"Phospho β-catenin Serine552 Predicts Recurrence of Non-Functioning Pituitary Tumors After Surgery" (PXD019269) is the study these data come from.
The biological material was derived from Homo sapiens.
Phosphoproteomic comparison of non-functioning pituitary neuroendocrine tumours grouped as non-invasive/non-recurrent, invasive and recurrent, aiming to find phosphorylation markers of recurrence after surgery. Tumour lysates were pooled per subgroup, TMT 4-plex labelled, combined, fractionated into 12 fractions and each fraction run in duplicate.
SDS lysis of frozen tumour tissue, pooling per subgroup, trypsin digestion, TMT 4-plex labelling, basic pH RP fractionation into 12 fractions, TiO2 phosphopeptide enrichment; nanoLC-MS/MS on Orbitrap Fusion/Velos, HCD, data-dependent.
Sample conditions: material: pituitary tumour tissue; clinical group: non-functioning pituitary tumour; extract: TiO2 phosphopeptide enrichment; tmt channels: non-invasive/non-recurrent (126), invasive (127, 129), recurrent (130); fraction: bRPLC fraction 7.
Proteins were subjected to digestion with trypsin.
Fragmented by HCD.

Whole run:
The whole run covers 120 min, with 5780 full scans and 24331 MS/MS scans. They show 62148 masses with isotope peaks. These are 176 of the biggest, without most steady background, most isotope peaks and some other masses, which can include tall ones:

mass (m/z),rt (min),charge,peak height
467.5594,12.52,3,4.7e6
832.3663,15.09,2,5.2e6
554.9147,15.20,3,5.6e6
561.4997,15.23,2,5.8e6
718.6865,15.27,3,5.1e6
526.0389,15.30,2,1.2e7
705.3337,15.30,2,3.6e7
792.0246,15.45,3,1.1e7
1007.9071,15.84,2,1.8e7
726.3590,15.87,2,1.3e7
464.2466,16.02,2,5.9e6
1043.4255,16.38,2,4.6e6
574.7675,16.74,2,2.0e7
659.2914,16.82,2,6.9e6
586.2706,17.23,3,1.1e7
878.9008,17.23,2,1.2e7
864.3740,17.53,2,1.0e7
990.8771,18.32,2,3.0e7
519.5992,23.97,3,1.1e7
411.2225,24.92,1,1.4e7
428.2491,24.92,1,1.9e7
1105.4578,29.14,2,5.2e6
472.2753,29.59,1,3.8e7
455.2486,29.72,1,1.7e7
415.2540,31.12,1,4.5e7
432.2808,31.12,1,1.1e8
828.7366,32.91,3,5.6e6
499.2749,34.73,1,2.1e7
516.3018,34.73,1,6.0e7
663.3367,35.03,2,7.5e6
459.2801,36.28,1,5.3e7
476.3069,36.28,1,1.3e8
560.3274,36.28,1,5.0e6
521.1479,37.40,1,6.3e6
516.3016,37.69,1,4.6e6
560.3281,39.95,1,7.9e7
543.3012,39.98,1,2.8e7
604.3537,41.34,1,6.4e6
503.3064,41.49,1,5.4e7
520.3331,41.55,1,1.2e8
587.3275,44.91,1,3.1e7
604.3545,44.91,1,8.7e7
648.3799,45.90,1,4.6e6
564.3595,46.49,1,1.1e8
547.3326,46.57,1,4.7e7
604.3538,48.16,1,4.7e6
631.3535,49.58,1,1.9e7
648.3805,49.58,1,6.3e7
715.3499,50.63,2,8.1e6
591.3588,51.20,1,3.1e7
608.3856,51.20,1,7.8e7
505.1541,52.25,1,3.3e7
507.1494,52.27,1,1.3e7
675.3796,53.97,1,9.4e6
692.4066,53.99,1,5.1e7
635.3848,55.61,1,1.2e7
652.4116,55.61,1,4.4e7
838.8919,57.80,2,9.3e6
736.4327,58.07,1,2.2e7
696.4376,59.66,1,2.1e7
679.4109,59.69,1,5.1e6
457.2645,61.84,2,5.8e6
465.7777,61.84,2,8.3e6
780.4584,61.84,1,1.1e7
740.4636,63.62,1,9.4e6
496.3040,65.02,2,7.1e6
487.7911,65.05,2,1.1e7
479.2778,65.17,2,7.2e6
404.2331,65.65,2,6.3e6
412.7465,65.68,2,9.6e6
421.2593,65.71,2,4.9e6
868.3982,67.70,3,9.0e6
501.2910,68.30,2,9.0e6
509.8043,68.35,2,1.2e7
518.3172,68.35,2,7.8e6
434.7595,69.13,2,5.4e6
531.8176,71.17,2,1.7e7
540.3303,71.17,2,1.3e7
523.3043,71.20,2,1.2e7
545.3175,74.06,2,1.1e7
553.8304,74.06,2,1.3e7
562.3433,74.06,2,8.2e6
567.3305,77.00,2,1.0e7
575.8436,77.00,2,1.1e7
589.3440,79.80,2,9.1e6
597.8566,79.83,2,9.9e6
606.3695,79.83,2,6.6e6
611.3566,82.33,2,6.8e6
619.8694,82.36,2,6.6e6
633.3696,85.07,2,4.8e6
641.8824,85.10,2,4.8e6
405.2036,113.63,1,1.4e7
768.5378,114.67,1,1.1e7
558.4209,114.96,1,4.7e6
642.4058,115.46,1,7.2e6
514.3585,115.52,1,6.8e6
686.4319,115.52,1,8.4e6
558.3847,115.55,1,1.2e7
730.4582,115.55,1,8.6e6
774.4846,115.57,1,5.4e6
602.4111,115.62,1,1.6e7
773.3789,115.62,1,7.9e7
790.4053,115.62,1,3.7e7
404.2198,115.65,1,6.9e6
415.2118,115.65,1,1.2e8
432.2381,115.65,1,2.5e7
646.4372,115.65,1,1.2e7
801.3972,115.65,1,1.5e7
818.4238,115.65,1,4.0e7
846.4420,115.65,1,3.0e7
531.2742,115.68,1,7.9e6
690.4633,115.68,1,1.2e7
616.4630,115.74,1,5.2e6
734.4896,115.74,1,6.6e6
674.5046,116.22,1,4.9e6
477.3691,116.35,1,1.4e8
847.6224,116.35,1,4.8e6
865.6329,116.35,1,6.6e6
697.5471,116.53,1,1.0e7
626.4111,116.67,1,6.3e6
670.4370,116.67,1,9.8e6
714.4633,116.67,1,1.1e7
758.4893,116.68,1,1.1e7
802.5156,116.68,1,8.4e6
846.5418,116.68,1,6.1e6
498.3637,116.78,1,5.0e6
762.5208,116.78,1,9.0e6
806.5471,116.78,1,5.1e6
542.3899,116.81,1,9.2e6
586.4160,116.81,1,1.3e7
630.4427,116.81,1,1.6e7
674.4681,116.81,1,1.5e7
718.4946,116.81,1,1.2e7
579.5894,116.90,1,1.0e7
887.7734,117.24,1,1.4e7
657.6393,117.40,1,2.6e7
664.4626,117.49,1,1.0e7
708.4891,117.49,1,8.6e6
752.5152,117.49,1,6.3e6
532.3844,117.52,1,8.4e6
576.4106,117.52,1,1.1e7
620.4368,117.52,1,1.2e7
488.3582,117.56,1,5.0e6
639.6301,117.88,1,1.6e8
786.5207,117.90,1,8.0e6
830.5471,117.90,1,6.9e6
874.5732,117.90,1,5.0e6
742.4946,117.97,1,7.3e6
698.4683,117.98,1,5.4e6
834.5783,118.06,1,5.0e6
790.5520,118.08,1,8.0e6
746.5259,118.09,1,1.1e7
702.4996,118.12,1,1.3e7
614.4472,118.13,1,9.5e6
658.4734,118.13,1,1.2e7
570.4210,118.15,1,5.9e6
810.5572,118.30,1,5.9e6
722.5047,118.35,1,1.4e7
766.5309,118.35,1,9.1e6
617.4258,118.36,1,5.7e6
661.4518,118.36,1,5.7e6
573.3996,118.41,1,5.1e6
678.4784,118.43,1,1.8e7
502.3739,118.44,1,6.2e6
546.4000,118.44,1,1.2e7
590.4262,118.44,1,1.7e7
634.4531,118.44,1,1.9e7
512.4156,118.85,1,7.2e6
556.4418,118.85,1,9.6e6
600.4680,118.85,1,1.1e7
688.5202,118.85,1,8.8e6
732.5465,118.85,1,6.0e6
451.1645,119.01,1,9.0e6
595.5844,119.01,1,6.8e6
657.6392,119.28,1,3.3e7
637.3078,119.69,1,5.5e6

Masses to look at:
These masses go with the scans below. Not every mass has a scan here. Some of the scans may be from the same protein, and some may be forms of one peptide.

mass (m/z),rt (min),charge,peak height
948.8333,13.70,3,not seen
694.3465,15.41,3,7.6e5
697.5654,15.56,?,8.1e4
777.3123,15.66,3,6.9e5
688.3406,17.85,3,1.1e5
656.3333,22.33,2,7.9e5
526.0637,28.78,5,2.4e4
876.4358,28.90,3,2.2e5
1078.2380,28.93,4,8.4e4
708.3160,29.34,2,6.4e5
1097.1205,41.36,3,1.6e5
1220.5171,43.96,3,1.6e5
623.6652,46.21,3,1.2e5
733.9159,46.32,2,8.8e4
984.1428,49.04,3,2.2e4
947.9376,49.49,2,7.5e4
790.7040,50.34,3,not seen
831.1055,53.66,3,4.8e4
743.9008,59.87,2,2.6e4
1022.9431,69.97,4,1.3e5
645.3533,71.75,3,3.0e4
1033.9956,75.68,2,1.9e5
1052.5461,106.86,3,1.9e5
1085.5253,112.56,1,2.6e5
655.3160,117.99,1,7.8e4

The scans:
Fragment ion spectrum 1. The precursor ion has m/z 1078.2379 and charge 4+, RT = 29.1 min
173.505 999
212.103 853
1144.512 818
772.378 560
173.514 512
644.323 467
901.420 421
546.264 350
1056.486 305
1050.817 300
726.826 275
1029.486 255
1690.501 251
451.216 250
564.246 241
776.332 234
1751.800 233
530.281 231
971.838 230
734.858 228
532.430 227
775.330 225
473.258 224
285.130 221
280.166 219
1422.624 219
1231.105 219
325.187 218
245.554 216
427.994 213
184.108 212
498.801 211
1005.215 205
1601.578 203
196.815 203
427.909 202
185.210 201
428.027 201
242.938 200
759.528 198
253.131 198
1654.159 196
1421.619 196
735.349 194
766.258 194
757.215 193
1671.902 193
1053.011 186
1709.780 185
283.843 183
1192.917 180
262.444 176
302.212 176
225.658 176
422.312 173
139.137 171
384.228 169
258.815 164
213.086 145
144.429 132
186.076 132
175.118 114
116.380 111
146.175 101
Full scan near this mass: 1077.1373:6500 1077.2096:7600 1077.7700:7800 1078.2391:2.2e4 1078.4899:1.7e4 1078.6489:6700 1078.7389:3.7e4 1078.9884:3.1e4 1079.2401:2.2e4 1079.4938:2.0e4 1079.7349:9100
Matched peaks: 175.12 is y1, 325.19 is internal PNI, 473.26 is b2, 530.28 is b3, 546.26 is y4, 644.32 is b4, 726.83 is y13^2+, 772.38 is b5, 775.33 is y6, 901.42 is b6, 1029.49 is b7, 1144.51 is b8, 1421.62 is y23^2+, 1709.78 is b14-NH3
Proposed peptides:
1) [TMT6plex]-DQGNQEQDPNISNGEEEEEK[TMT6plex]EPGEVGTHNDNQER (90%)
Source protein: SPARC-like protein 1 (SPARCL1, Q14515)

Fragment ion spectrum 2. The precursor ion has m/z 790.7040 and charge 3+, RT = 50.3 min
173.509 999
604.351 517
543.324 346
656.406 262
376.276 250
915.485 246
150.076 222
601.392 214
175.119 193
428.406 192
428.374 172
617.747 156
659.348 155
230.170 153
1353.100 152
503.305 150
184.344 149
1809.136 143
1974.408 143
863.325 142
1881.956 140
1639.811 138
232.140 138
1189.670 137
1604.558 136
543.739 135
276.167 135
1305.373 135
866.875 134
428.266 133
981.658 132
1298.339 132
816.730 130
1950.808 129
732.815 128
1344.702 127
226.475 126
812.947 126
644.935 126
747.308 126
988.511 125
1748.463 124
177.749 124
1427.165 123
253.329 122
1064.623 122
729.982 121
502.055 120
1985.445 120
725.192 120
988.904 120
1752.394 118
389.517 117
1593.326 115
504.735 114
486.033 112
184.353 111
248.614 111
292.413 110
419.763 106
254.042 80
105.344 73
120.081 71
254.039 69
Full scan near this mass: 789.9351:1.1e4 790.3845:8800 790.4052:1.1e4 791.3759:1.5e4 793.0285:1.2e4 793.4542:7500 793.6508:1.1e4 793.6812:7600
Matched peaks: 175.12 is y1, 230.17 is whole tag, 276.17 is y2, 503.31 is b3, 543.32 is y5, 604.35 is b4, 656.41 is y6, 915.49 is y9, 988.51 is b8
Proposed peptides:
1) [TMT6plex]-SVSTPSEAGS[Phospho]QDSGDLGPLTR (75%)
2) [TMT6plex]-SVSTPS[Phospho]EAGSQDSGDLGPLTR (15%)
Source protein: Cytoplasmic dynein 1 intermediate chain 1 (DYNC1I1, O14576)

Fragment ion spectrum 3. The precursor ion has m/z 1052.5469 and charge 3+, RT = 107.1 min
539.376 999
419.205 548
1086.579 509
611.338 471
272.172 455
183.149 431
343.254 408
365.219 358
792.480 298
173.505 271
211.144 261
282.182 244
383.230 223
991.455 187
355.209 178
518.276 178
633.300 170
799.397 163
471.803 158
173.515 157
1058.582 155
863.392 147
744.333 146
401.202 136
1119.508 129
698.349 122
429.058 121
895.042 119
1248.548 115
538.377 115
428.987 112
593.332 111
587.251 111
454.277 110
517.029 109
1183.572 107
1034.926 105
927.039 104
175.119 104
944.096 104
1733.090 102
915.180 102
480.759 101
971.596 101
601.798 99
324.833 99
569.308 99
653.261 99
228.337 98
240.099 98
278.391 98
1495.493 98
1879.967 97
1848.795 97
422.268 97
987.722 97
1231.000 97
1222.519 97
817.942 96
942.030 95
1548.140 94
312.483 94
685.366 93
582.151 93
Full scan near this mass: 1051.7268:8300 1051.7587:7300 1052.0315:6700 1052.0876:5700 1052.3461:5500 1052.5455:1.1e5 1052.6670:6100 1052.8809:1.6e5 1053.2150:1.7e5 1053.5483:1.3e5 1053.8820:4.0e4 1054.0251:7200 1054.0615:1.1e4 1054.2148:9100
Matched peaks: 175.12 is y1, 272.17 is y2, 282.18 is internal PIA, 343.25 is b1, 355.21 is y3-CH4SO, 383.23 is internal PIAT, 401.20 is internal ATID, 419.21 is y3, 454.28 is y4-CH4SO, 518.28 is y4, 539.38 is b3, 569.31 is y5-CH4SO, 611.34 is internal PIATID, 633.30 is y5, 698.35 is y6-CH4SO, 744.33 is y6-H2O, 792.48 is b6-H3PO4, 799.40 is y7-CH4SO, 863.39 is y7, 991.46 is y8, 1058.58 is a8, 1086.58 is b8, 1119.51 is y9, 1183.57 is y10-CH4SO
Proposed peptides:
1) [TMT6plex]-IPVPSS[Phospho]PVPIATIDLVQQQTEDVM[Oxidation]PR (65%)
2) [TMT6plex]-IPVPS[Phospho]SPVPIATIDLVQQQTEDVM[Oxidation]PR (25%)
Source protein: Major facilitator superfamily domain-containing protein 6 (MFSD6, Q6ZSS7)

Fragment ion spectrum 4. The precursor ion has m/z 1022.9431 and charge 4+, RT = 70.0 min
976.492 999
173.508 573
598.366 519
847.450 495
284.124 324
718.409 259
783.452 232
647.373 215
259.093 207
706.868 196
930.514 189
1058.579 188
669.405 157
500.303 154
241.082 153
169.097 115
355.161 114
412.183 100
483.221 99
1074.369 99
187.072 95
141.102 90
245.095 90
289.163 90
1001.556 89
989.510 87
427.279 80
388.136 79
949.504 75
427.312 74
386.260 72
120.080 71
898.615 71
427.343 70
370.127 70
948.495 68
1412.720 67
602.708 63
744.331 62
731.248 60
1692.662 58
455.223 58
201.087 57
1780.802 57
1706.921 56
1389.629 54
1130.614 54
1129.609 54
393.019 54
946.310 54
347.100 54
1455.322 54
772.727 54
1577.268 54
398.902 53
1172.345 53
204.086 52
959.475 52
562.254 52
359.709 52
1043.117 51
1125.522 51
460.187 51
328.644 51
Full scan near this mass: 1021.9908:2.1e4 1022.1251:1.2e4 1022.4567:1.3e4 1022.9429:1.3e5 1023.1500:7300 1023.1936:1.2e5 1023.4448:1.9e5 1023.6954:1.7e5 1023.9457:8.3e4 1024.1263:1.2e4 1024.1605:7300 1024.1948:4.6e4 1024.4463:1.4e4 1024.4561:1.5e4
Matched peaks: 120.08 is Imm-F, 141.10 is internal AP-CO, 169.10 is internal AP, 187.07 is internal GE, 201.09 is internal AE, 241.08 is internal EE-H2O, 245.10 is internal PM[Oxidation], 259.09 is internal EE, 284.12 is internal PAD, 289.16 is y2, 355.16 is internal APAD, 370.13 is internal EEE-H2O, 386.26 is b2, 388.14 is internal EEE, 412.18 is internal PADAG, 460.19 is internal PM[Oxidation]QS, 483.22 is internal PADAGA, 500.30 is b3, 598.37 is y5, 647.37 is b4, 669.41 is y6, 706.87 is y14^2+, 718.41 is b5, 783.45 is y7, 847.45 is b6, 930.51 is y8, 948.50 is a7, 949.50 is a7 iso1, 959.48 is b7-NH3, 976.49 is b7, 1001.56 is y9, 1058.58 is y10, 1129.61 is y11, 1130.61 is y11 iso1, 1412.72 is y14
Proposed peptides:
1) [TMT6plex]-GVNFAEEPM[Oxidation]QSDS[Phospho]EDGEEEEAAPADAGAFNAPVINR (45%)
2) [TMT6plex]-GVNFAEEPM[Oxidation]QS[Phospho]DSEDGEEEEAAPADAGAFNAPVINR (45%)
Source protein: cAMP-dependent protein kinase type II-beta regulatory subunit (PRKAR2B, P31323)

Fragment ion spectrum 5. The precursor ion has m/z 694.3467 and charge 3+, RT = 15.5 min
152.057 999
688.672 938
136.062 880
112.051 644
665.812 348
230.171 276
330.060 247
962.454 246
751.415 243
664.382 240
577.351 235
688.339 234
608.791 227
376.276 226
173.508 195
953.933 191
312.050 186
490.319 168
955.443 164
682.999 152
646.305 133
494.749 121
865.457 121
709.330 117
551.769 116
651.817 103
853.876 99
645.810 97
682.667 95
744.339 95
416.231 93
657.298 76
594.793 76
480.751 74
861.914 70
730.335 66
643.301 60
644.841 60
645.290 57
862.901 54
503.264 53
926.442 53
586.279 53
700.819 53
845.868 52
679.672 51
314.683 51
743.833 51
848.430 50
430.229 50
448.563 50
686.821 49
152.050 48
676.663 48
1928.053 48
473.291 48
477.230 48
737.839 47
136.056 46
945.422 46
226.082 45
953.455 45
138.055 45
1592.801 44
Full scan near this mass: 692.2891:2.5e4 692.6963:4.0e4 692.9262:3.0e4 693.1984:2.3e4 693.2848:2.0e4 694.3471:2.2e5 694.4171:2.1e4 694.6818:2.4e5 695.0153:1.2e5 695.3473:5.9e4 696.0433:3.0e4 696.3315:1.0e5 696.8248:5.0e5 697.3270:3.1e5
Matched peaks: 230.17 is whole tag, 376.28 is y1, 430.23 is b5^2+, 473.29 is y2-NH3, 490.32 is y2, 494.75 is b6^2+, 551.77 is b7^2+, 577.35 is y3, 608.79 is b8^2+, 657.30 is b9-NH3^2+, 664.38 is y4, 665.81 is b9^2+, 688.34 is parent-H2O^3+, 688.67 is parent-NH3^3+, 700.82 is b10-NH3^2+, 709.33 is b10^2+, 743.83 is b11-H2O^2+, 751.42 is y5, 848.43 is y6-NH3, 861.91 is y13^2+, 865.46 is y6
Proposed peptides:
1) [TMT6plex]-ERENTENNNSSSNK[TMT6plex] (99%)
Source protein: Homeobox protein SIX1 (SIX1, Q15475)

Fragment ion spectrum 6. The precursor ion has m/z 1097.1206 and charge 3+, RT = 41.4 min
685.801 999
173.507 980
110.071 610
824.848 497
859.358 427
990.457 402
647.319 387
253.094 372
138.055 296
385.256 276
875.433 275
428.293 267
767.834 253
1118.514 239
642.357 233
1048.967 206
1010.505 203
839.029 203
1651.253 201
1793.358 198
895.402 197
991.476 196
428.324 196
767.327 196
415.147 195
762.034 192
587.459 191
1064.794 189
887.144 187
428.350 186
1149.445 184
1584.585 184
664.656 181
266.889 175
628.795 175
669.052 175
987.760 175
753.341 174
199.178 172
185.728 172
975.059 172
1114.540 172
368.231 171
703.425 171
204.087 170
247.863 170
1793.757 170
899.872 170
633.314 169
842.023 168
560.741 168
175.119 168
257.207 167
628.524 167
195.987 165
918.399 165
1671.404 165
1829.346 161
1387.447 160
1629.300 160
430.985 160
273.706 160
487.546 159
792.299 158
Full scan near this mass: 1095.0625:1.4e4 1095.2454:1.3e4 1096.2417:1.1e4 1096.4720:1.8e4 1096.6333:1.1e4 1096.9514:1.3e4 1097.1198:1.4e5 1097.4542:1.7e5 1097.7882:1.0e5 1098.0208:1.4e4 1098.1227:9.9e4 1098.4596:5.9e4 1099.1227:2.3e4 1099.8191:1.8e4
Matched peaks: 110.07 is Imm-H, 175.12 is y1, 368.23 is y3-NH3, 385.26 is y3, 642.36 is y5, 647.32 is b4, 685.80 is b10^2+, 824.85 is b12^2+, 859.36 is b13-H3PO4^2+, 875.43 is b6, 990.46 is b7, 1118.51 is b8
Proposed peptides:
1) [TMT6plex]-SQSDLDDQHDYDS[Phospho]VASDEDTDQEPLR (65%)
2) [TMT6plex]-SQSDLDDQHDYDSVAS[Phospho]DEDTDQEPLR (15%)
3) [TMT6plex]-SQSDLDDQHDYDSVASDEDT[Phospho]DQEPLR (5%)
Source protein: ARF GTPase-activating protein GIT1 (GIT1, Q9Y2X7)

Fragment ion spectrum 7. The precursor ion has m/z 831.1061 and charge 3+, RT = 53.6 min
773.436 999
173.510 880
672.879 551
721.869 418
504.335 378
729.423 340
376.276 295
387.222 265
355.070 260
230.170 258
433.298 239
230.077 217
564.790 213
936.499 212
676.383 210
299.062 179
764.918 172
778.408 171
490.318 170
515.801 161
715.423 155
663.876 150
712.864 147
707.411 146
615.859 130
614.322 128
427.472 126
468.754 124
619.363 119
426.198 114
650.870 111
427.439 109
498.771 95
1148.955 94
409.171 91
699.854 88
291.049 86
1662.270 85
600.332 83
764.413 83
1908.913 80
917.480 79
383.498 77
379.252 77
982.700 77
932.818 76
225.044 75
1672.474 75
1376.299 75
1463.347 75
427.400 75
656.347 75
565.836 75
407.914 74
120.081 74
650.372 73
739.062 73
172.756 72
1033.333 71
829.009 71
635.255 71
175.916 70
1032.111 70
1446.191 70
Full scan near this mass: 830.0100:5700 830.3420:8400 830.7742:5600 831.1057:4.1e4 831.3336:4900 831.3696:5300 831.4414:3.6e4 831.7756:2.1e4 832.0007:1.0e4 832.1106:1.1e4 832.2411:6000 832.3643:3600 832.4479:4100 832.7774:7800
Matched peaks: 230.17 is whole tag, 376.28 is y1, 379.25 is b3-H3PO4^2+, 387.22 is y6^2+, 433.30 is y2, 468.75 is y7^2+, 504.34 is y3, 515.80 is b6-H3PO4^2+, 564.79 is b6^2+, 614.32 is b7^2+, 615.86 is b8-H3PO4^2+, 619.36 is y4, 672.88 is b9-H3PO4^2+, 676.38 is y5, 712.86 is b9-H2O^2+, 721.87 is b9^2+, 729.42 is b10-H3PO4^2+, 773.44 is y6, 778.41 is b10^2+, 936.50 is y7
Proposed peptides:
1) [TMT6plex]-K[TMT6plex]TS[Phospho]ASDVTNIYPGDAGK[TMT6plex] (80%)
2) [TMT6plex]-K[TMT6plex]T[Phospho]SASDVTNIYPGDAGK[TMT6plex] (10%)
3) [TMT6plex]-K[TMT6plex]TSAS[Phospho]DVTNIYPGDAGK[TMT6plex] (5%)
Source protein: Rab3 GTPase-activating protein catalytic subunit (RAB3GAP1, Q15042)

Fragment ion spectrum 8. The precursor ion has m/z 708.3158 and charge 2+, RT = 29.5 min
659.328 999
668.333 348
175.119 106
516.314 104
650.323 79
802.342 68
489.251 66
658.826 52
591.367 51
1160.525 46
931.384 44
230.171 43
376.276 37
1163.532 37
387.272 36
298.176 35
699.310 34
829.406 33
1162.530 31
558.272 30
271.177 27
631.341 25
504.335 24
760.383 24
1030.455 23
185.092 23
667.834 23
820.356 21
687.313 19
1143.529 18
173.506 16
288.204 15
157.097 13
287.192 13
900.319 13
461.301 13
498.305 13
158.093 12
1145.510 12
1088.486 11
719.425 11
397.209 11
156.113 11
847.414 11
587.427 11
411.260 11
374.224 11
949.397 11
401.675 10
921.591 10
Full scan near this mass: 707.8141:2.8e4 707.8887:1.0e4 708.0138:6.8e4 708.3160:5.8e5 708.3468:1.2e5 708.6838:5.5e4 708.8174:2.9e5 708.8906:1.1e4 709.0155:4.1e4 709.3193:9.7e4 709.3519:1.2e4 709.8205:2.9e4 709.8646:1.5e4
Matched peaks: 158.09 is y1-NH3, 175.12 is y1, 230.17 is whole tag, 271.18 is y2-NH3, 287.19 is b1, 288.20 is y2, 374.22 is b2, 387.27 is y3, 489.25 is b3, 498.31 is y4-H2O, 516.31 is y4, 558.27 is b4-H3PO4, 631.34 is y5, 659.33 is parent-H3PO4^2+, 687.31 is b5-H3PO4, 699.31 is parent-H2O^2+, 760.38 is y6, 802.34 is b6-H3PO4, 829.41 is y7-H3PO4, 900.32 is b6, 931.38 is b7-H3PO4, 1030.46 is b8-H3PO4, 1143.53 is b9-H3PO4
Proposed peptides:
1) [TMT6plex]-GSDS[Phospho]EDEVLR (99%)
Source protein: RNA polymerase-associated protein LEO1 (LEO1, Q8WVC0)

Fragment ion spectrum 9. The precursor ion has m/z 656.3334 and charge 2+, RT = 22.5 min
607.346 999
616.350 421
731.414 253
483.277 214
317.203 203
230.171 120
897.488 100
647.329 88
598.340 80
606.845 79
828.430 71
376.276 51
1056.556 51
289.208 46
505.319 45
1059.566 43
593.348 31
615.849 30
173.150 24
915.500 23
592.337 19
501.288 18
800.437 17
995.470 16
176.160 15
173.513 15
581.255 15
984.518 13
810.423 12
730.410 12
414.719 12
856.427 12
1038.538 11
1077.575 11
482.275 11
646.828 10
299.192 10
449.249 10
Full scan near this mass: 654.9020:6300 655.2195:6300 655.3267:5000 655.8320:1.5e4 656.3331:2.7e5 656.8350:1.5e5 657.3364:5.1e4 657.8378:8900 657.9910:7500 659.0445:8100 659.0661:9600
Matched peaks: 230.17 is whole tag, 289.21 is a1, 317.20 is b1, 376.28 is y1, 449.25 is y6-H3PO4^2+, 483.28 is b3-H3PO4, 505.32 is y2, 581.26 is b3, 607.35 is parent-H3PO4^2+, 616.35 is y3-H2O, 647.33 is parent-H2O^2+, 731.41 is y4, 800.44 is y5-H3PO4, 897.49 is y6-H3PO4, 995.47 is y6
Proposed peptides:
1) [TMT6plex]-SPS[Phospho]PEEK[TMT6plex] (98%)
Source protein: DnaJ homolog subfamily B member 2 (DNAJB2, P25686) (or a close relative)

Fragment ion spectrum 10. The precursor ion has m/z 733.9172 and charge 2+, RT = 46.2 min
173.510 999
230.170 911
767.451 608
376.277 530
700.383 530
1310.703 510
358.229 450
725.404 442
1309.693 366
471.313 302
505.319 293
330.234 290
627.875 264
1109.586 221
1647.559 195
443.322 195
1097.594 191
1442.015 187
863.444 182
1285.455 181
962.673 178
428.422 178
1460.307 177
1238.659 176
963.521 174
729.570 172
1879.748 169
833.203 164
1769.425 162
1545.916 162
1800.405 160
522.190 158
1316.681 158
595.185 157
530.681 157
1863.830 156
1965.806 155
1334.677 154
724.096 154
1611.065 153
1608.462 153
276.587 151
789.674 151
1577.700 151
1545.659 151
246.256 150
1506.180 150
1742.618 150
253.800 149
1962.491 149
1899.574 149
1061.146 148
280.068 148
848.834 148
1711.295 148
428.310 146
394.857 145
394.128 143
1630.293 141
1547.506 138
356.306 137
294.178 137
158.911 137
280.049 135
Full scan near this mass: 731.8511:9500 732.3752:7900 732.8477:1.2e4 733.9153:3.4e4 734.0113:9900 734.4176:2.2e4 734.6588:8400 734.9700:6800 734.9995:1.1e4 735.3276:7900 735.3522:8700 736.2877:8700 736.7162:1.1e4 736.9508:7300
Matched peaks: 230.17 is whole tag, 330.23 is a1, 358.23 is b1, 376.28 is y1, 443.32 is a2, 471.31 is b2, 505.32 is y2, 700.38 is b4, 725.40 is parent-NH3^2+, 767.45 is y4, 863.44 is b5
Proposed peptides:
1) [TMT6plex]-QINDYVEK[TMT6plex] (85%)
Source protein: Alpha-1-antitrypsin (SERPINA1, P01009)

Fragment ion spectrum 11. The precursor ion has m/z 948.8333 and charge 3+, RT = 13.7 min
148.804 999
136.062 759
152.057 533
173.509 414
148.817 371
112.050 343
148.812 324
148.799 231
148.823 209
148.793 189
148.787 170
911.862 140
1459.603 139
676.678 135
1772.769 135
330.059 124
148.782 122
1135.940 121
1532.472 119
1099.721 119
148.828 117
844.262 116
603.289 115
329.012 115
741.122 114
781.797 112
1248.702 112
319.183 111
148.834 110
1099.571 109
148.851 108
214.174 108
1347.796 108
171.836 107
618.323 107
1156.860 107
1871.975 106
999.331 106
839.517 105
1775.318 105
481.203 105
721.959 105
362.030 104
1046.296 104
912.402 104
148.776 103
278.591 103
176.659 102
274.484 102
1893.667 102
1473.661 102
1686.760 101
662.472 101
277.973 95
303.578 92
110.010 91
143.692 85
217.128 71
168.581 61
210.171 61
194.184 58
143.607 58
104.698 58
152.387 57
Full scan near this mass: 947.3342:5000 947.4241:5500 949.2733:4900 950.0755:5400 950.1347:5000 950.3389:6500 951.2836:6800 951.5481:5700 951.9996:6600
Matched peaks: -
Proposed peptides: unknown

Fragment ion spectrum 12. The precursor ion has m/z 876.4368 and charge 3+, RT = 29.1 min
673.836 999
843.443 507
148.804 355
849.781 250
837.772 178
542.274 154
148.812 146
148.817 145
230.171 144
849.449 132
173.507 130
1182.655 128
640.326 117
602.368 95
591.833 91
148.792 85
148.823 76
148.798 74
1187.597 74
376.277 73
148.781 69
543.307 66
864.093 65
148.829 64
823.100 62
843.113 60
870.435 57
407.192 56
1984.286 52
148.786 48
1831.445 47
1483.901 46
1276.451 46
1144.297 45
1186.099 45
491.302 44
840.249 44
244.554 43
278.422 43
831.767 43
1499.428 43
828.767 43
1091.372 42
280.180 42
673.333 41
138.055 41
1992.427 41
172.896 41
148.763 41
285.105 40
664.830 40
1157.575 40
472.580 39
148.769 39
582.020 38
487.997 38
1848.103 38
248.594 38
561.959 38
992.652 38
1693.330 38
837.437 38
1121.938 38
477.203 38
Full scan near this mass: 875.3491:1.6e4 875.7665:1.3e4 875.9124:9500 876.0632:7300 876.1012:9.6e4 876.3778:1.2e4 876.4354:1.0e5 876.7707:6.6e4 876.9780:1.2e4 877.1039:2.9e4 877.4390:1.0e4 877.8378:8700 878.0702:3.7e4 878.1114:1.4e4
Matched peaks: 230.17 is whole tag, 376.28 is y1, 542.27 is b8^2+, 543.31 is y8^2+, 591.83 is y9^2+, 602.37 is y3, 640.33 is b4, 673.84 is b11-H3PO4^2+, 843.44 is parent-H3PO4^3+, 870.44 is parent-NH3^3+, 1182.66 is y9
Proposed peptides:
1) [TMT6plex]-GHTDTEGRPPS[Phospho]PPPTSTPEK[TMT6plex] via the M+1 peak (45%)
Source protein: Heat shock factor protein 1 (HSF1, Q00613), if the peptide is right

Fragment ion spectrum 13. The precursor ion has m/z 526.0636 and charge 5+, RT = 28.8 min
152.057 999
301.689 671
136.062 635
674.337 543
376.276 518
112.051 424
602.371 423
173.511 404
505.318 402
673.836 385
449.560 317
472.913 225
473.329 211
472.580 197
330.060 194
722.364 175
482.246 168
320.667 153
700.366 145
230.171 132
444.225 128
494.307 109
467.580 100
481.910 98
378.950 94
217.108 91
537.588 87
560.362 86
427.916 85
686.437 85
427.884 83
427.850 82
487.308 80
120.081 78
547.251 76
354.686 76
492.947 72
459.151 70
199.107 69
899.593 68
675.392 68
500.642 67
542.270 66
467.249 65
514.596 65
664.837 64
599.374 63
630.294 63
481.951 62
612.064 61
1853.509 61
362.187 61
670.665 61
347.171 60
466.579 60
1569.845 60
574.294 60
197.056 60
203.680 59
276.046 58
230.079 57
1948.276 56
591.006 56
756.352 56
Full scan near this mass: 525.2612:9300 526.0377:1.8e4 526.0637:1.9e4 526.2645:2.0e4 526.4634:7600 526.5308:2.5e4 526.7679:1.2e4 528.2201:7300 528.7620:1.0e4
Matched peaks: 230.17 is whole tag, 301.69 is y3^2+, 320.67 is b4^2+, 362.19 is b5-H2O^2+, 376.28 is y1, 487.31 is y2-H2O, 505.32 is y2, 542.27 is b8^2+, 602.37 is y3, 673.84 is b11-H3PO4^2+, 674.34 is b11-H3PO4^2+ iso1, 722.36 is b12-H3PO4^2+
Proposed peptides:
1) [TMT6plex]-GHTDTEGRPPS[Phospho]PPPTSTPEK[TMT6plex] (70%)
2) [TMT6plex]-GHTDT[Phospho]EGRPPSPPPTSTPEK[TMT6plex] (15%)
Source protein: Heat shock factor protein 1 (HSF1, Q00613)

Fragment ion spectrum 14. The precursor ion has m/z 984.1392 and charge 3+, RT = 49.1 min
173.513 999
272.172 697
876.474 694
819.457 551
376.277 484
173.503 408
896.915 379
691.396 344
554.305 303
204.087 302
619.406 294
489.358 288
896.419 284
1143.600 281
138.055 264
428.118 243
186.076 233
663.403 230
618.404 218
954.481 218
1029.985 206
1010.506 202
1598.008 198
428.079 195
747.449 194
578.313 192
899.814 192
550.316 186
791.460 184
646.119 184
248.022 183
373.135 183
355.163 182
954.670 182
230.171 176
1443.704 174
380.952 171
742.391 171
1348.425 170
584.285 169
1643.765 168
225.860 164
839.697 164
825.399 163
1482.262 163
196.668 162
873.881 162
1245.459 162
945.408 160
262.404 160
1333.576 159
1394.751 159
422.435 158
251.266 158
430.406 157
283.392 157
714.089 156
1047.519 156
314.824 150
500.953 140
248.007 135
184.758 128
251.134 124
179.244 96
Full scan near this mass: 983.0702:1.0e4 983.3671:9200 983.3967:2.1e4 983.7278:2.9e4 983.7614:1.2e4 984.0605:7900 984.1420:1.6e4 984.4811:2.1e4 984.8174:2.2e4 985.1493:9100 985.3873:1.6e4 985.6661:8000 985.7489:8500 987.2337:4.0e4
Matched peaks: 230.17 is whole tag, 272.17 is y2, 550.32 is a4, 554.31 is y6, 578.31 is b4, 663.40 is a5, 691.40 is b5, 791.46 is a6, 819.46 is b6, 876.47 is b7, 1010.51 is y12, 1143.60 is b10
Proposed peptides:
1) [TMT6plex]-GFSGLQGPP[Oxidation]GP[Oxidation]P[Oxidation]GSP[Oxidation]GEQGPSGASGPAGPR (30%)
Source protein: Collagen alpha-1(I) chain (COL1A1, P02452), if the peptide is right

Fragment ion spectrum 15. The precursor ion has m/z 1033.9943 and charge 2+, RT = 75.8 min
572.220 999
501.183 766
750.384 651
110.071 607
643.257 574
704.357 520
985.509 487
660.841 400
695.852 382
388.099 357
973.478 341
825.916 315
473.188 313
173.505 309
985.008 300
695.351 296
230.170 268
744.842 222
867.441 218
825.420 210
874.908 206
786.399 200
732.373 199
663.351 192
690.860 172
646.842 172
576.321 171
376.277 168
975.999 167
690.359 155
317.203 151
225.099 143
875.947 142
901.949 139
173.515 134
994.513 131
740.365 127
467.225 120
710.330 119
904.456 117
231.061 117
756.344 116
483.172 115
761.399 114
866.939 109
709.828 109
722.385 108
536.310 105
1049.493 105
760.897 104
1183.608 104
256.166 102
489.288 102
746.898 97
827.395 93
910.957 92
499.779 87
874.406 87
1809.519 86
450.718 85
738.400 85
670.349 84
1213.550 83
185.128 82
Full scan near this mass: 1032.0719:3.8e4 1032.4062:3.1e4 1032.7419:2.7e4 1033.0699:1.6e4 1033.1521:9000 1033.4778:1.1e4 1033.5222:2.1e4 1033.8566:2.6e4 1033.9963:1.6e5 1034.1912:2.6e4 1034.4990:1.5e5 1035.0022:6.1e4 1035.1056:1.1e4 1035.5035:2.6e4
Matched peaks: 110.07 is Imm-H, 230.17 is whole tag, 317.20 is b1, 467.23 is internal HSLE, 489.29 is b3, 576.32 is b4, 660.84 is b12-H3PO4^2+, 663.35 is b5, 704.36 is b13-H3PO4^2+, 709.83 is b12^2+, 710.33 is b12^2+ iso1, 722.39 is a6, 732.37 is b6-H2O, 750.38 is b6, 760.90 is b14-H3PO4^2+, 761.40 is b14-H3PO4^2+ iso1, 786.40 is y7, 825.42 is b15-H3PO4^2+, 825.92 is b15-H3PO4^2+ iso1, 874.41 is b15^2+, 875.95 is b16-H3PO4^2+, 904.46 is b8, 973.48 is b9-H3PO4, 985.01 is parent-H3PO4^2+, 985.51 is parent-H3PO4^2+ iso1, 1183.61 is b11-H3PO4
Proposed peptides:
1) [TMT6plex]-SATSSSPGS[Phospho]PLHSLETSL (50%)
2) [TMT6plex]-SATSSSPGS[Phospho]PIHSLETSL (50%)
Source protein: Plasma membrane calcium-transporting ATPase 1 (ATP2B1, P20020) (or a close relative)

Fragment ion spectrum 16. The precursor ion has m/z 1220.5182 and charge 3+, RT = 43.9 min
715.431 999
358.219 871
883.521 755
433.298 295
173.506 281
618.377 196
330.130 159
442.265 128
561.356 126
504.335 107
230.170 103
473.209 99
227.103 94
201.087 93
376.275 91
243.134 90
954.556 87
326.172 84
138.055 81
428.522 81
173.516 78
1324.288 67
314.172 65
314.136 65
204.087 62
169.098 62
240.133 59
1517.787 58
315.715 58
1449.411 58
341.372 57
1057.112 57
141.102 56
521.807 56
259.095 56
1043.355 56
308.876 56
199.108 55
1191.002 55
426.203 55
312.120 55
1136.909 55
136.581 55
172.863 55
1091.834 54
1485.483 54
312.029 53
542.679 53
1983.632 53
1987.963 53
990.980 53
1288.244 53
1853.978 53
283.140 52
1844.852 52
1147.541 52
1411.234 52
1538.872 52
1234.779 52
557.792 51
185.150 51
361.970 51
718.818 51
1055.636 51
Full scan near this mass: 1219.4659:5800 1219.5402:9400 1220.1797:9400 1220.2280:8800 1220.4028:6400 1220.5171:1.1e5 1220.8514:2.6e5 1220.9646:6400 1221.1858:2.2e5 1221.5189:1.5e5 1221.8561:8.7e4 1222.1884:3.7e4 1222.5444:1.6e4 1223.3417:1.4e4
Matched peaks: 141.10 is internal AP-CO, 169.10 is internal AP, 199.11 is internal PE-CO, 201.09 is b2, 227.10 is internal PE, 230.17 is whole tag, 240.13 is internal APA, 243.13 is internal EL, 259.10 is internal EE, 283.14 is internal APGG, 312.12 is b3-H2O, 314.14 is internal ESP, 314.17 is internal AEL, 326.17 is internal PEV, 330.13 is b3, 358.22 is y6^2+, 376.28 is y1, 433.30 is y2, 442.27 is y8^2+, 473.21 is internal PEVM[Oxidation], 504.34 is y3, 561.36 is y4, 618.38 is y5, 715.43 is y6, 883.52 is y8, 954.56 is y9
Proposed peptides:
1) EAELESPEVM[Oxidation]PEEEDEDDEDGGEEAPAPGGAGK[TMT6plex] (70%)
2) EAELESP[Oxidation]EVMPEEEDEDDEDGGEEAPAPGGAGK[TMT6plex] (10%)
3) EAELESPEVMP[Oxidation]EEEDEDDEDGGEEAPAPGGAGK[TMT6plex] (10%)
Source protein: SURP and G-patch domain-containing protein 2 (SUGP2, Q8IX01)

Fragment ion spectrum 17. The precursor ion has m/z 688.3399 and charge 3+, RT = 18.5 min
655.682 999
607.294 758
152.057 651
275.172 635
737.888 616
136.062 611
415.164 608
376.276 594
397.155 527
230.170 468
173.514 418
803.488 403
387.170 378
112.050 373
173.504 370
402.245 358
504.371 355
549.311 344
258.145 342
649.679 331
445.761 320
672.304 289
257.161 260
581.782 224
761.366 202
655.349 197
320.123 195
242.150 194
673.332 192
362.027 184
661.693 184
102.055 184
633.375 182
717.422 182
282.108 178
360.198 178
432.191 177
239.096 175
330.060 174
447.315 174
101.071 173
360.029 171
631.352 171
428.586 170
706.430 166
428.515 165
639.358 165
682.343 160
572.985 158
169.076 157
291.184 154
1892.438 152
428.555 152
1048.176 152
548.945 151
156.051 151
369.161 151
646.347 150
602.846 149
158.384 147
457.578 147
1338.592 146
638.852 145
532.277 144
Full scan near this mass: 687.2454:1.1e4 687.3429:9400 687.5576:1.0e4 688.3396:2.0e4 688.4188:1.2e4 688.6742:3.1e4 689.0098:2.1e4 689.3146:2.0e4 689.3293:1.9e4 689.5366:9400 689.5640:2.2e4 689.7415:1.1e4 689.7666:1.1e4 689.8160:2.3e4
Matched peaks: -
Proposed peptides: not identified

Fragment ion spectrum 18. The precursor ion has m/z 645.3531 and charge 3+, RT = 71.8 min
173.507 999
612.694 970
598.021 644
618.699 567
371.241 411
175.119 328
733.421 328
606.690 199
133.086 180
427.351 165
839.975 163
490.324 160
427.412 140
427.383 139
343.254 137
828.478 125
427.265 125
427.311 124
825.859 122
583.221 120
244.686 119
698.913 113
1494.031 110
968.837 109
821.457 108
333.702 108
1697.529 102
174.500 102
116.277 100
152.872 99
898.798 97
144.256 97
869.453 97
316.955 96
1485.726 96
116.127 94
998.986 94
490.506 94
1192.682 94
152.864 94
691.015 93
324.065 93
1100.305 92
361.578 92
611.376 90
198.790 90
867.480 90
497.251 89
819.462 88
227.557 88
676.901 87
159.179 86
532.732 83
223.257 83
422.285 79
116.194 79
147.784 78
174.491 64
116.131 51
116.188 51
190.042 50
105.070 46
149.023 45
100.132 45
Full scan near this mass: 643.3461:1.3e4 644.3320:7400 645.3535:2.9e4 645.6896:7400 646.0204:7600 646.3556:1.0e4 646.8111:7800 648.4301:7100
Matched peaks: 175.12 is y1, 343.25 is b1, 371.24 is y3, 490.32 is b2, 497.25 is y8^2+, 612.69 is parent-H3PO4^3+, 698.91 is b11^2+, 733.42 is b12-H3PO4^2+, 828.48 is b6
Proposed peptides:
1) [TMT6plex]-LFPSPGLPTRTS[Phospho]PVR (95%)
Source protein: Patatin-like phospholipase domain-containing protein 6 (PNPLA6, Q8IY17)

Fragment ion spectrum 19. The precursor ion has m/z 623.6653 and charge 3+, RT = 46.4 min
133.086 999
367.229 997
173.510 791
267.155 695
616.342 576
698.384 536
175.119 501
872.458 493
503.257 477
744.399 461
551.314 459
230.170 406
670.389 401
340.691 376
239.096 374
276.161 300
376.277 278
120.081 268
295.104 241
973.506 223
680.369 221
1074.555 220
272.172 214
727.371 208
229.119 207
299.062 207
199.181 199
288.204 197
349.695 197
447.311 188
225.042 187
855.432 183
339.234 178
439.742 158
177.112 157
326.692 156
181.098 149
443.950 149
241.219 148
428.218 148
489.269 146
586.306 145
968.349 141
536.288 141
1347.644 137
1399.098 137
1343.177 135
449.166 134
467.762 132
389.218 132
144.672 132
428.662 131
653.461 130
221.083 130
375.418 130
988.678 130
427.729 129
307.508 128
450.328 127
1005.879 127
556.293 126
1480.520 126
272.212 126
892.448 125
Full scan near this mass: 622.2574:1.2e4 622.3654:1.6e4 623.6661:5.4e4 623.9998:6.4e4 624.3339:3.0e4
Matched peaks: 120.08 is Imm-F, 175.12 is y1, 230.17 is whole tag, 267.16 is b3-H2O^2+, 276.16 is b3^2+, 339.23 is a1, 340.69 is b4-H2O^2+, 349.70 is b4^2+, 367.23 is b1, 389.22 is y3, 427.73 is y7-H2O^2+, 428.22 is y7-NH3^2+, 439.74 is b6-H2O^2+, 503.26 is y4, 551.31 is b3, 586.31 is y10^2+, 616.34 is y5, 670.39 is a4, 680.37 is b4-H2O, 698.38 is b4, 727.37 is y6-NH3, 744.40 is y6, 855.43 is y7-NH3, 872.46 is y7, 973.51 is y8, 1074.56 is y9
Proposed peptides:
1) [TMT6plex]-HPSFPTTQQLNVDR (99%)
Source protein: Nidogen-2 (NID2, Q14112)

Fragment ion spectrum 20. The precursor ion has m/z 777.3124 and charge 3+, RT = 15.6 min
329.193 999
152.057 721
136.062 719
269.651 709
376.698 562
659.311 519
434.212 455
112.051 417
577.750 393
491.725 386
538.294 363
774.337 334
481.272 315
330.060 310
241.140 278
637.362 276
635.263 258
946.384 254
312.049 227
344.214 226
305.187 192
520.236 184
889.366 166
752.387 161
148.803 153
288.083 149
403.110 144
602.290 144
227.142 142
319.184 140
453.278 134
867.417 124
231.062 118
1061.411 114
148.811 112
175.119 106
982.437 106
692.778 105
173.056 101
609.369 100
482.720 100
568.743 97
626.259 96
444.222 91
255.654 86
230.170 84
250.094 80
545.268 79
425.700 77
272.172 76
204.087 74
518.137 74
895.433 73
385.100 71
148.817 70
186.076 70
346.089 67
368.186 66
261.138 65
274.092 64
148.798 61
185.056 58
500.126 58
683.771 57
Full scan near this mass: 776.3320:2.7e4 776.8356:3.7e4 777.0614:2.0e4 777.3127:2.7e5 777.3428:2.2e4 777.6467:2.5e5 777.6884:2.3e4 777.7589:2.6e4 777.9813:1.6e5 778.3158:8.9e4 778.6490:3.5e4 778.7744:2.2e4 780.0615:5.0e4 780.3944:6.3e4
Matched peaks: 173.06 is internal DG, 175.12 is y1, 230.17 is whole tag, 231.06 is internal DD, 241.14 is b2^2+, 261.14 is b3-NH3^2+, 269.65 is b3^2+, 272.17 is y2, 288.08 is internal DDG, 319.18 is b4^2+, 329.19 is y3, 344.21 is b1, 346.09 is internal DDD, 368.19 is b5-NH3^2+, 376.70 is b5^2+, 403.11 is internal DDDG, 425.70 is b6-NH3^2+, 434.21 is b6^2+, 444.22 is y4, 453.28 is a2, 481.27 is b2, 482.72 is b7-H2O^2+, 491.73 is b7^2+, 520.24 is b8^2+, 538.29 is b3, 545.27 is y5, 568.74 is b9-H2O^2+, 577.75 is b9^2+, 602.29 is y6, 609.37 is a4, 626.26 is b10-H2O^2+, 635.26 is b10^2+, 637.36 is b4, 659.31 is y7, 683.77 is b11-H2O^2+, 692.78 is b11^2+, 752.39 is b5, 774.34 is y8, 867.42 is b6, 889.37 is y9, 946.38 is y10, 982.44 is b7, 1061.41 is y11
Proposed peptides:
1) [TMT6plex]-NHGVDDDGDDDGDDGGTDGPR (99%)
Source protein: SPARC-like protein 1 (SPARCL1, Q14515)

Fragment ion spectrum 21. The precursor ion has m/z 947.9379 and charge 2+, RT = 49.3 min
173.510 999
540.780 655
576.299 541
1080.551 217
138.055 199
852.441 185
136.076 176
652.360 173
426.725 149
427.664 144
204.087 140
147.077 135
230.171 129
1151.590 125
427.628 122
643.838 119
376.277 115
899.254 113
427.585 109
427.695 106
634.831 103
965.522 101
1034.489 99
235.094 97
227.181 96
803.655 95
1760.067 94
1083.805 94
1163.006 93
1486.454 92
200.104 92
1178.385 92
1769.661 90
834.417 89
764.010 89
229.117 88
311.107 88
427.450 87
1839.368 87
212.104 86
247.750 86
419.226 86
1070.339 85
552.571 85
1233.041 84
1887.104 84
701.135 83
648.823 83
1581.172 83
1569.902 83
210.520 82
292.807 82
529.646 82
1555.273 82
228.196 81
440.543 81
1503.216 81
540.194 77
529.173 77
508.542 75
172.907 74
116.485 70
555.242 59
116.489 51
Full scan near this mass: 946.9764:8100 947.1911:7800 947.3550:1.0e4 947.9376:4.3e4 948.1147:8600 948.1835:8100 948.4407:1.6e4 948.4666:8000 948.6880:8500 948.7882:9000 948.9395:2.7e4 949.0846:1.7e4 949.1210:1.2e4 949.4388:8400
Matched peaks: 136.08 is Imm-Y, 230.17 is whole tag, 235.09 is y2, 540.78 is b8^2+, 576.30 is b9^2+, 648.82 is b10-H2O^2+, 652.36 is b4, 852.44 is b6, 965.52 is b7, 1080.55 is b8, 1151.59 is b9
Proposed peptides:
1) [TMT6plex]-GHLDAELDAYM[Oxidation]AQTD (80%)
Source protein: Chromatin target of PRMT1 protein (CHTOP, Q9Y3Y2), if the peptide is right

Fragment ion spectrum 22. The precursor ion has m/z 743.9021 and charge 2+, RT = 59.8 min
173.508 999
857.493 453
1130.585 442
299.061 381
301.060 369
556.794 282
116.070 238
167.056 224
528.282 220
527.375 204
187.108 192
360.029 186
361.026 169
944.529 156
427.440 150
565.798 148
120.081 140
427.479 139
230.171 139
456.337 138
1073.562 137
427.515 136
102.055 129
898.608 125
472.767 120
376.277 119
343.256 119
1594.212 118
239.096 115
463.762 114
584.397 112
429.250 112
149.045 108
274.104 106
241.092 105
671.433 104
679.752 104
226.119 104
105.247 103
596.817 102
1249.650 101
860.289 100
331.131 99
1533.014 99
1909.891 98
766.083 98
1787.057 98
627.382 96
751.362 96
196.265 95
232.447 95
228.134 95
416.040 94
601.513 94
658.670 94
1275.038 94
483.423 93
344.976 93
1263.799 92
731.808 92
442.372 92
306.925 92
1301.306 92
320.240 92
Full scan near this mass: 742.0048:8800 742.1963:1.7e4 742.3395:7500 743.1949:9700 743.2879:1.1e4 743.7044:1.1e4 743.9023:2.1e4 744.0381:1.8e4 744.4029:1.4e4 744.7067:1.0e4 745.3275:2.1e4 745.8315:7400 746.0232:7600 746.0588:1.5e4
Matched peaks: 102.06 is Imm-E, 116.07 is y1, 187.11 is y2, 228.13 is internal GVA, 230.17 is whole tag, 274.10 is internal SAD, 343.26 is b1, 456.34 is b2, 527.38 is b3, 584.40 is b4, 671.43 is b5, 857.49 is b7, 944.53 is b8, 1073.56 is b9, 1130.59 is b10
Proposed peptides:
1) [TMT6plex]-ILAGSADSEGVAAP (99%)
Source protein: ProSAAS (PCSK1N, Q9UHG2)

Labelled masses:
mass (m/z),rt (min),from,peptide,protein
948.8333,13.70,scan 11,unknown,-
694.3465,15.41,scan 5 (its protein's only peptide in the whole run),[TMT6plex]-ERENTENNNSSSNK[TMT6plex],SIX1 (rests on one peptide)
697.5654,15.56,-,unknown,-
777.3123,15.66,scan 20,[TMT6plex]-NHGVDDDGDDDGDDGGTDGPR,SPARCL1
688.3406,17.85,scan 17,unknown,-
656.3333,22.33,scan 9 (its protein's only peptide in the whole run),[TMT6plex]-SPS[Phospho]PEEK[TMT6plex],DNAJB2 (or a close relative) (rests on one peptide)
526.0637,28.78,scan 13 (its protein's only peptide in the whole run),[TMT6plex]-GHTDTEGRPPS[Phospho]PPPTSTPEK[TMT6plex] (site uncertain),HSF1 (rests on one peptide)
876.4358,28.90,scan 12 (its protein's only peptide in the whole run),[TMT6plex]-GHTDTEGRPPS[Phospho]PPPTSTPEK[TMT6plex] via the M+1 peak (only a guess),"HSF1, if the peptide is right (rests on one peptide)"
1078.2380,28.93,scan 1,[TMT6plex]-DQGNQEQDPNISNGEEEEEK[TMT6plex]EPGEVGTHNDNQER,SPARCL1
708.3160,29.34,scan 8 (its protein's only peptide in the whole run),[TMT6plex]-GSDS[Phospho]EDEVLR,LEO1 (rests on one peptide)
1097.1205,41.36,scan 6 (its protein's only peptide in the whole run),[TMT6plex]-SQSDLDDQHDYDS[Phospho]VASDEDTDQEPLR (site uncertain),GIT1 (rests on one peptide)
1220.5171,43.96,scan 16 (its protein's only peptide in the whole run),EAELESPEVM[Oxidation]PEEEDEDDEDGGEEAPAPGGAGK[TMT6plex] (site uncertain),SUGP2 (rests on one peptide)
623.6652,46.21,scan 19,[TMT6plex]-HPSFPTTQQLNVDR,NID2
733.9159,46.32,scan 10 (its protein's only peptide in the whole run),[TMT6plex]-QINDYVEK[TMT6plex],SERPINA1 (rests on one peptide)
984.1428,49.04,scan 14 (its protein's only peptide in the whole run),[TMT6plex]-GFSGLQGPP[Oxidation]GP[Oxidation]P[Oxidation]GSP[Oxidation]GEQGPSGASGPAGPR (only a guess),"COL1A1, if the peptide is right (rests on one peptide)"
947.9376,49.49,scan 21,[TMT6plex]-GHLDAELDAYM[Oxidation]AQTD (uncertain),"CHTOP, if the peptide is right"
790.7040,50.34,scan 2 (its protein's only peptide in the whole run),[TMT6plex]-SVSTPSEAGS[Phospho]QDSGDLGPLTR (site uncertain),DYNC1I1 (rests on one peptide)
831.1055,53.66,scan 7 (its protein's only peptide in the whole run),[TMT6plex]-K[TMT6plex]TS[Phospho]ASDVTNIYPGDAGK[TMT6plex] (site uncertain),RAB3GAP1 (rests on one peptide)
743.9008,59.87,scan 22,[TMT6plex]-ILAGSADSEGVAAP,PCSK1N
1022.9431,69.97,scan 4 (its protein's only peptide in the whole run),[TMT6plex]-GVNFAEEPM[Oxidation]QSDS[Phospho]EDGEEEEAAPADAGAFNAPVINR (site uncertain),PRKAR2B (rests on one peptide)
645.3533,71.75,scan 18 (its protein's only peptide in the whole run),[TMT6plex]-LFPSPGLPTRTS[Phospho]PVR,PNPLA6 (rests on one peptide)
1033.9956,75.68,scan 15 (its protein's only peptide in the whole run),[TMT6plex]-SATSSSPGS[Phospho]PLHSLETSL (I or L uncertain),ATP2B1 (or a close relative) (rests on one peptide)
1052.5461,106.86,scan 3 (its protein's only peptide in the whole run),[TMT6plex]-IPVPSS[Phospho]PVPIATIDLVQQQTEDVM[Oxidation]PR (site uncertain),MFSD6 (rests on one peptide)
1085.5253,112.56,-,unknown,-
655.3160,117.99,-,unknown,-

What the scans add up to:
- Scans 1 and 20: 2 peptides of SPARC-like protein 1 (SPARCL1, Q14515). These scans cover residues 187-220 and 334-354 of its 664 residues.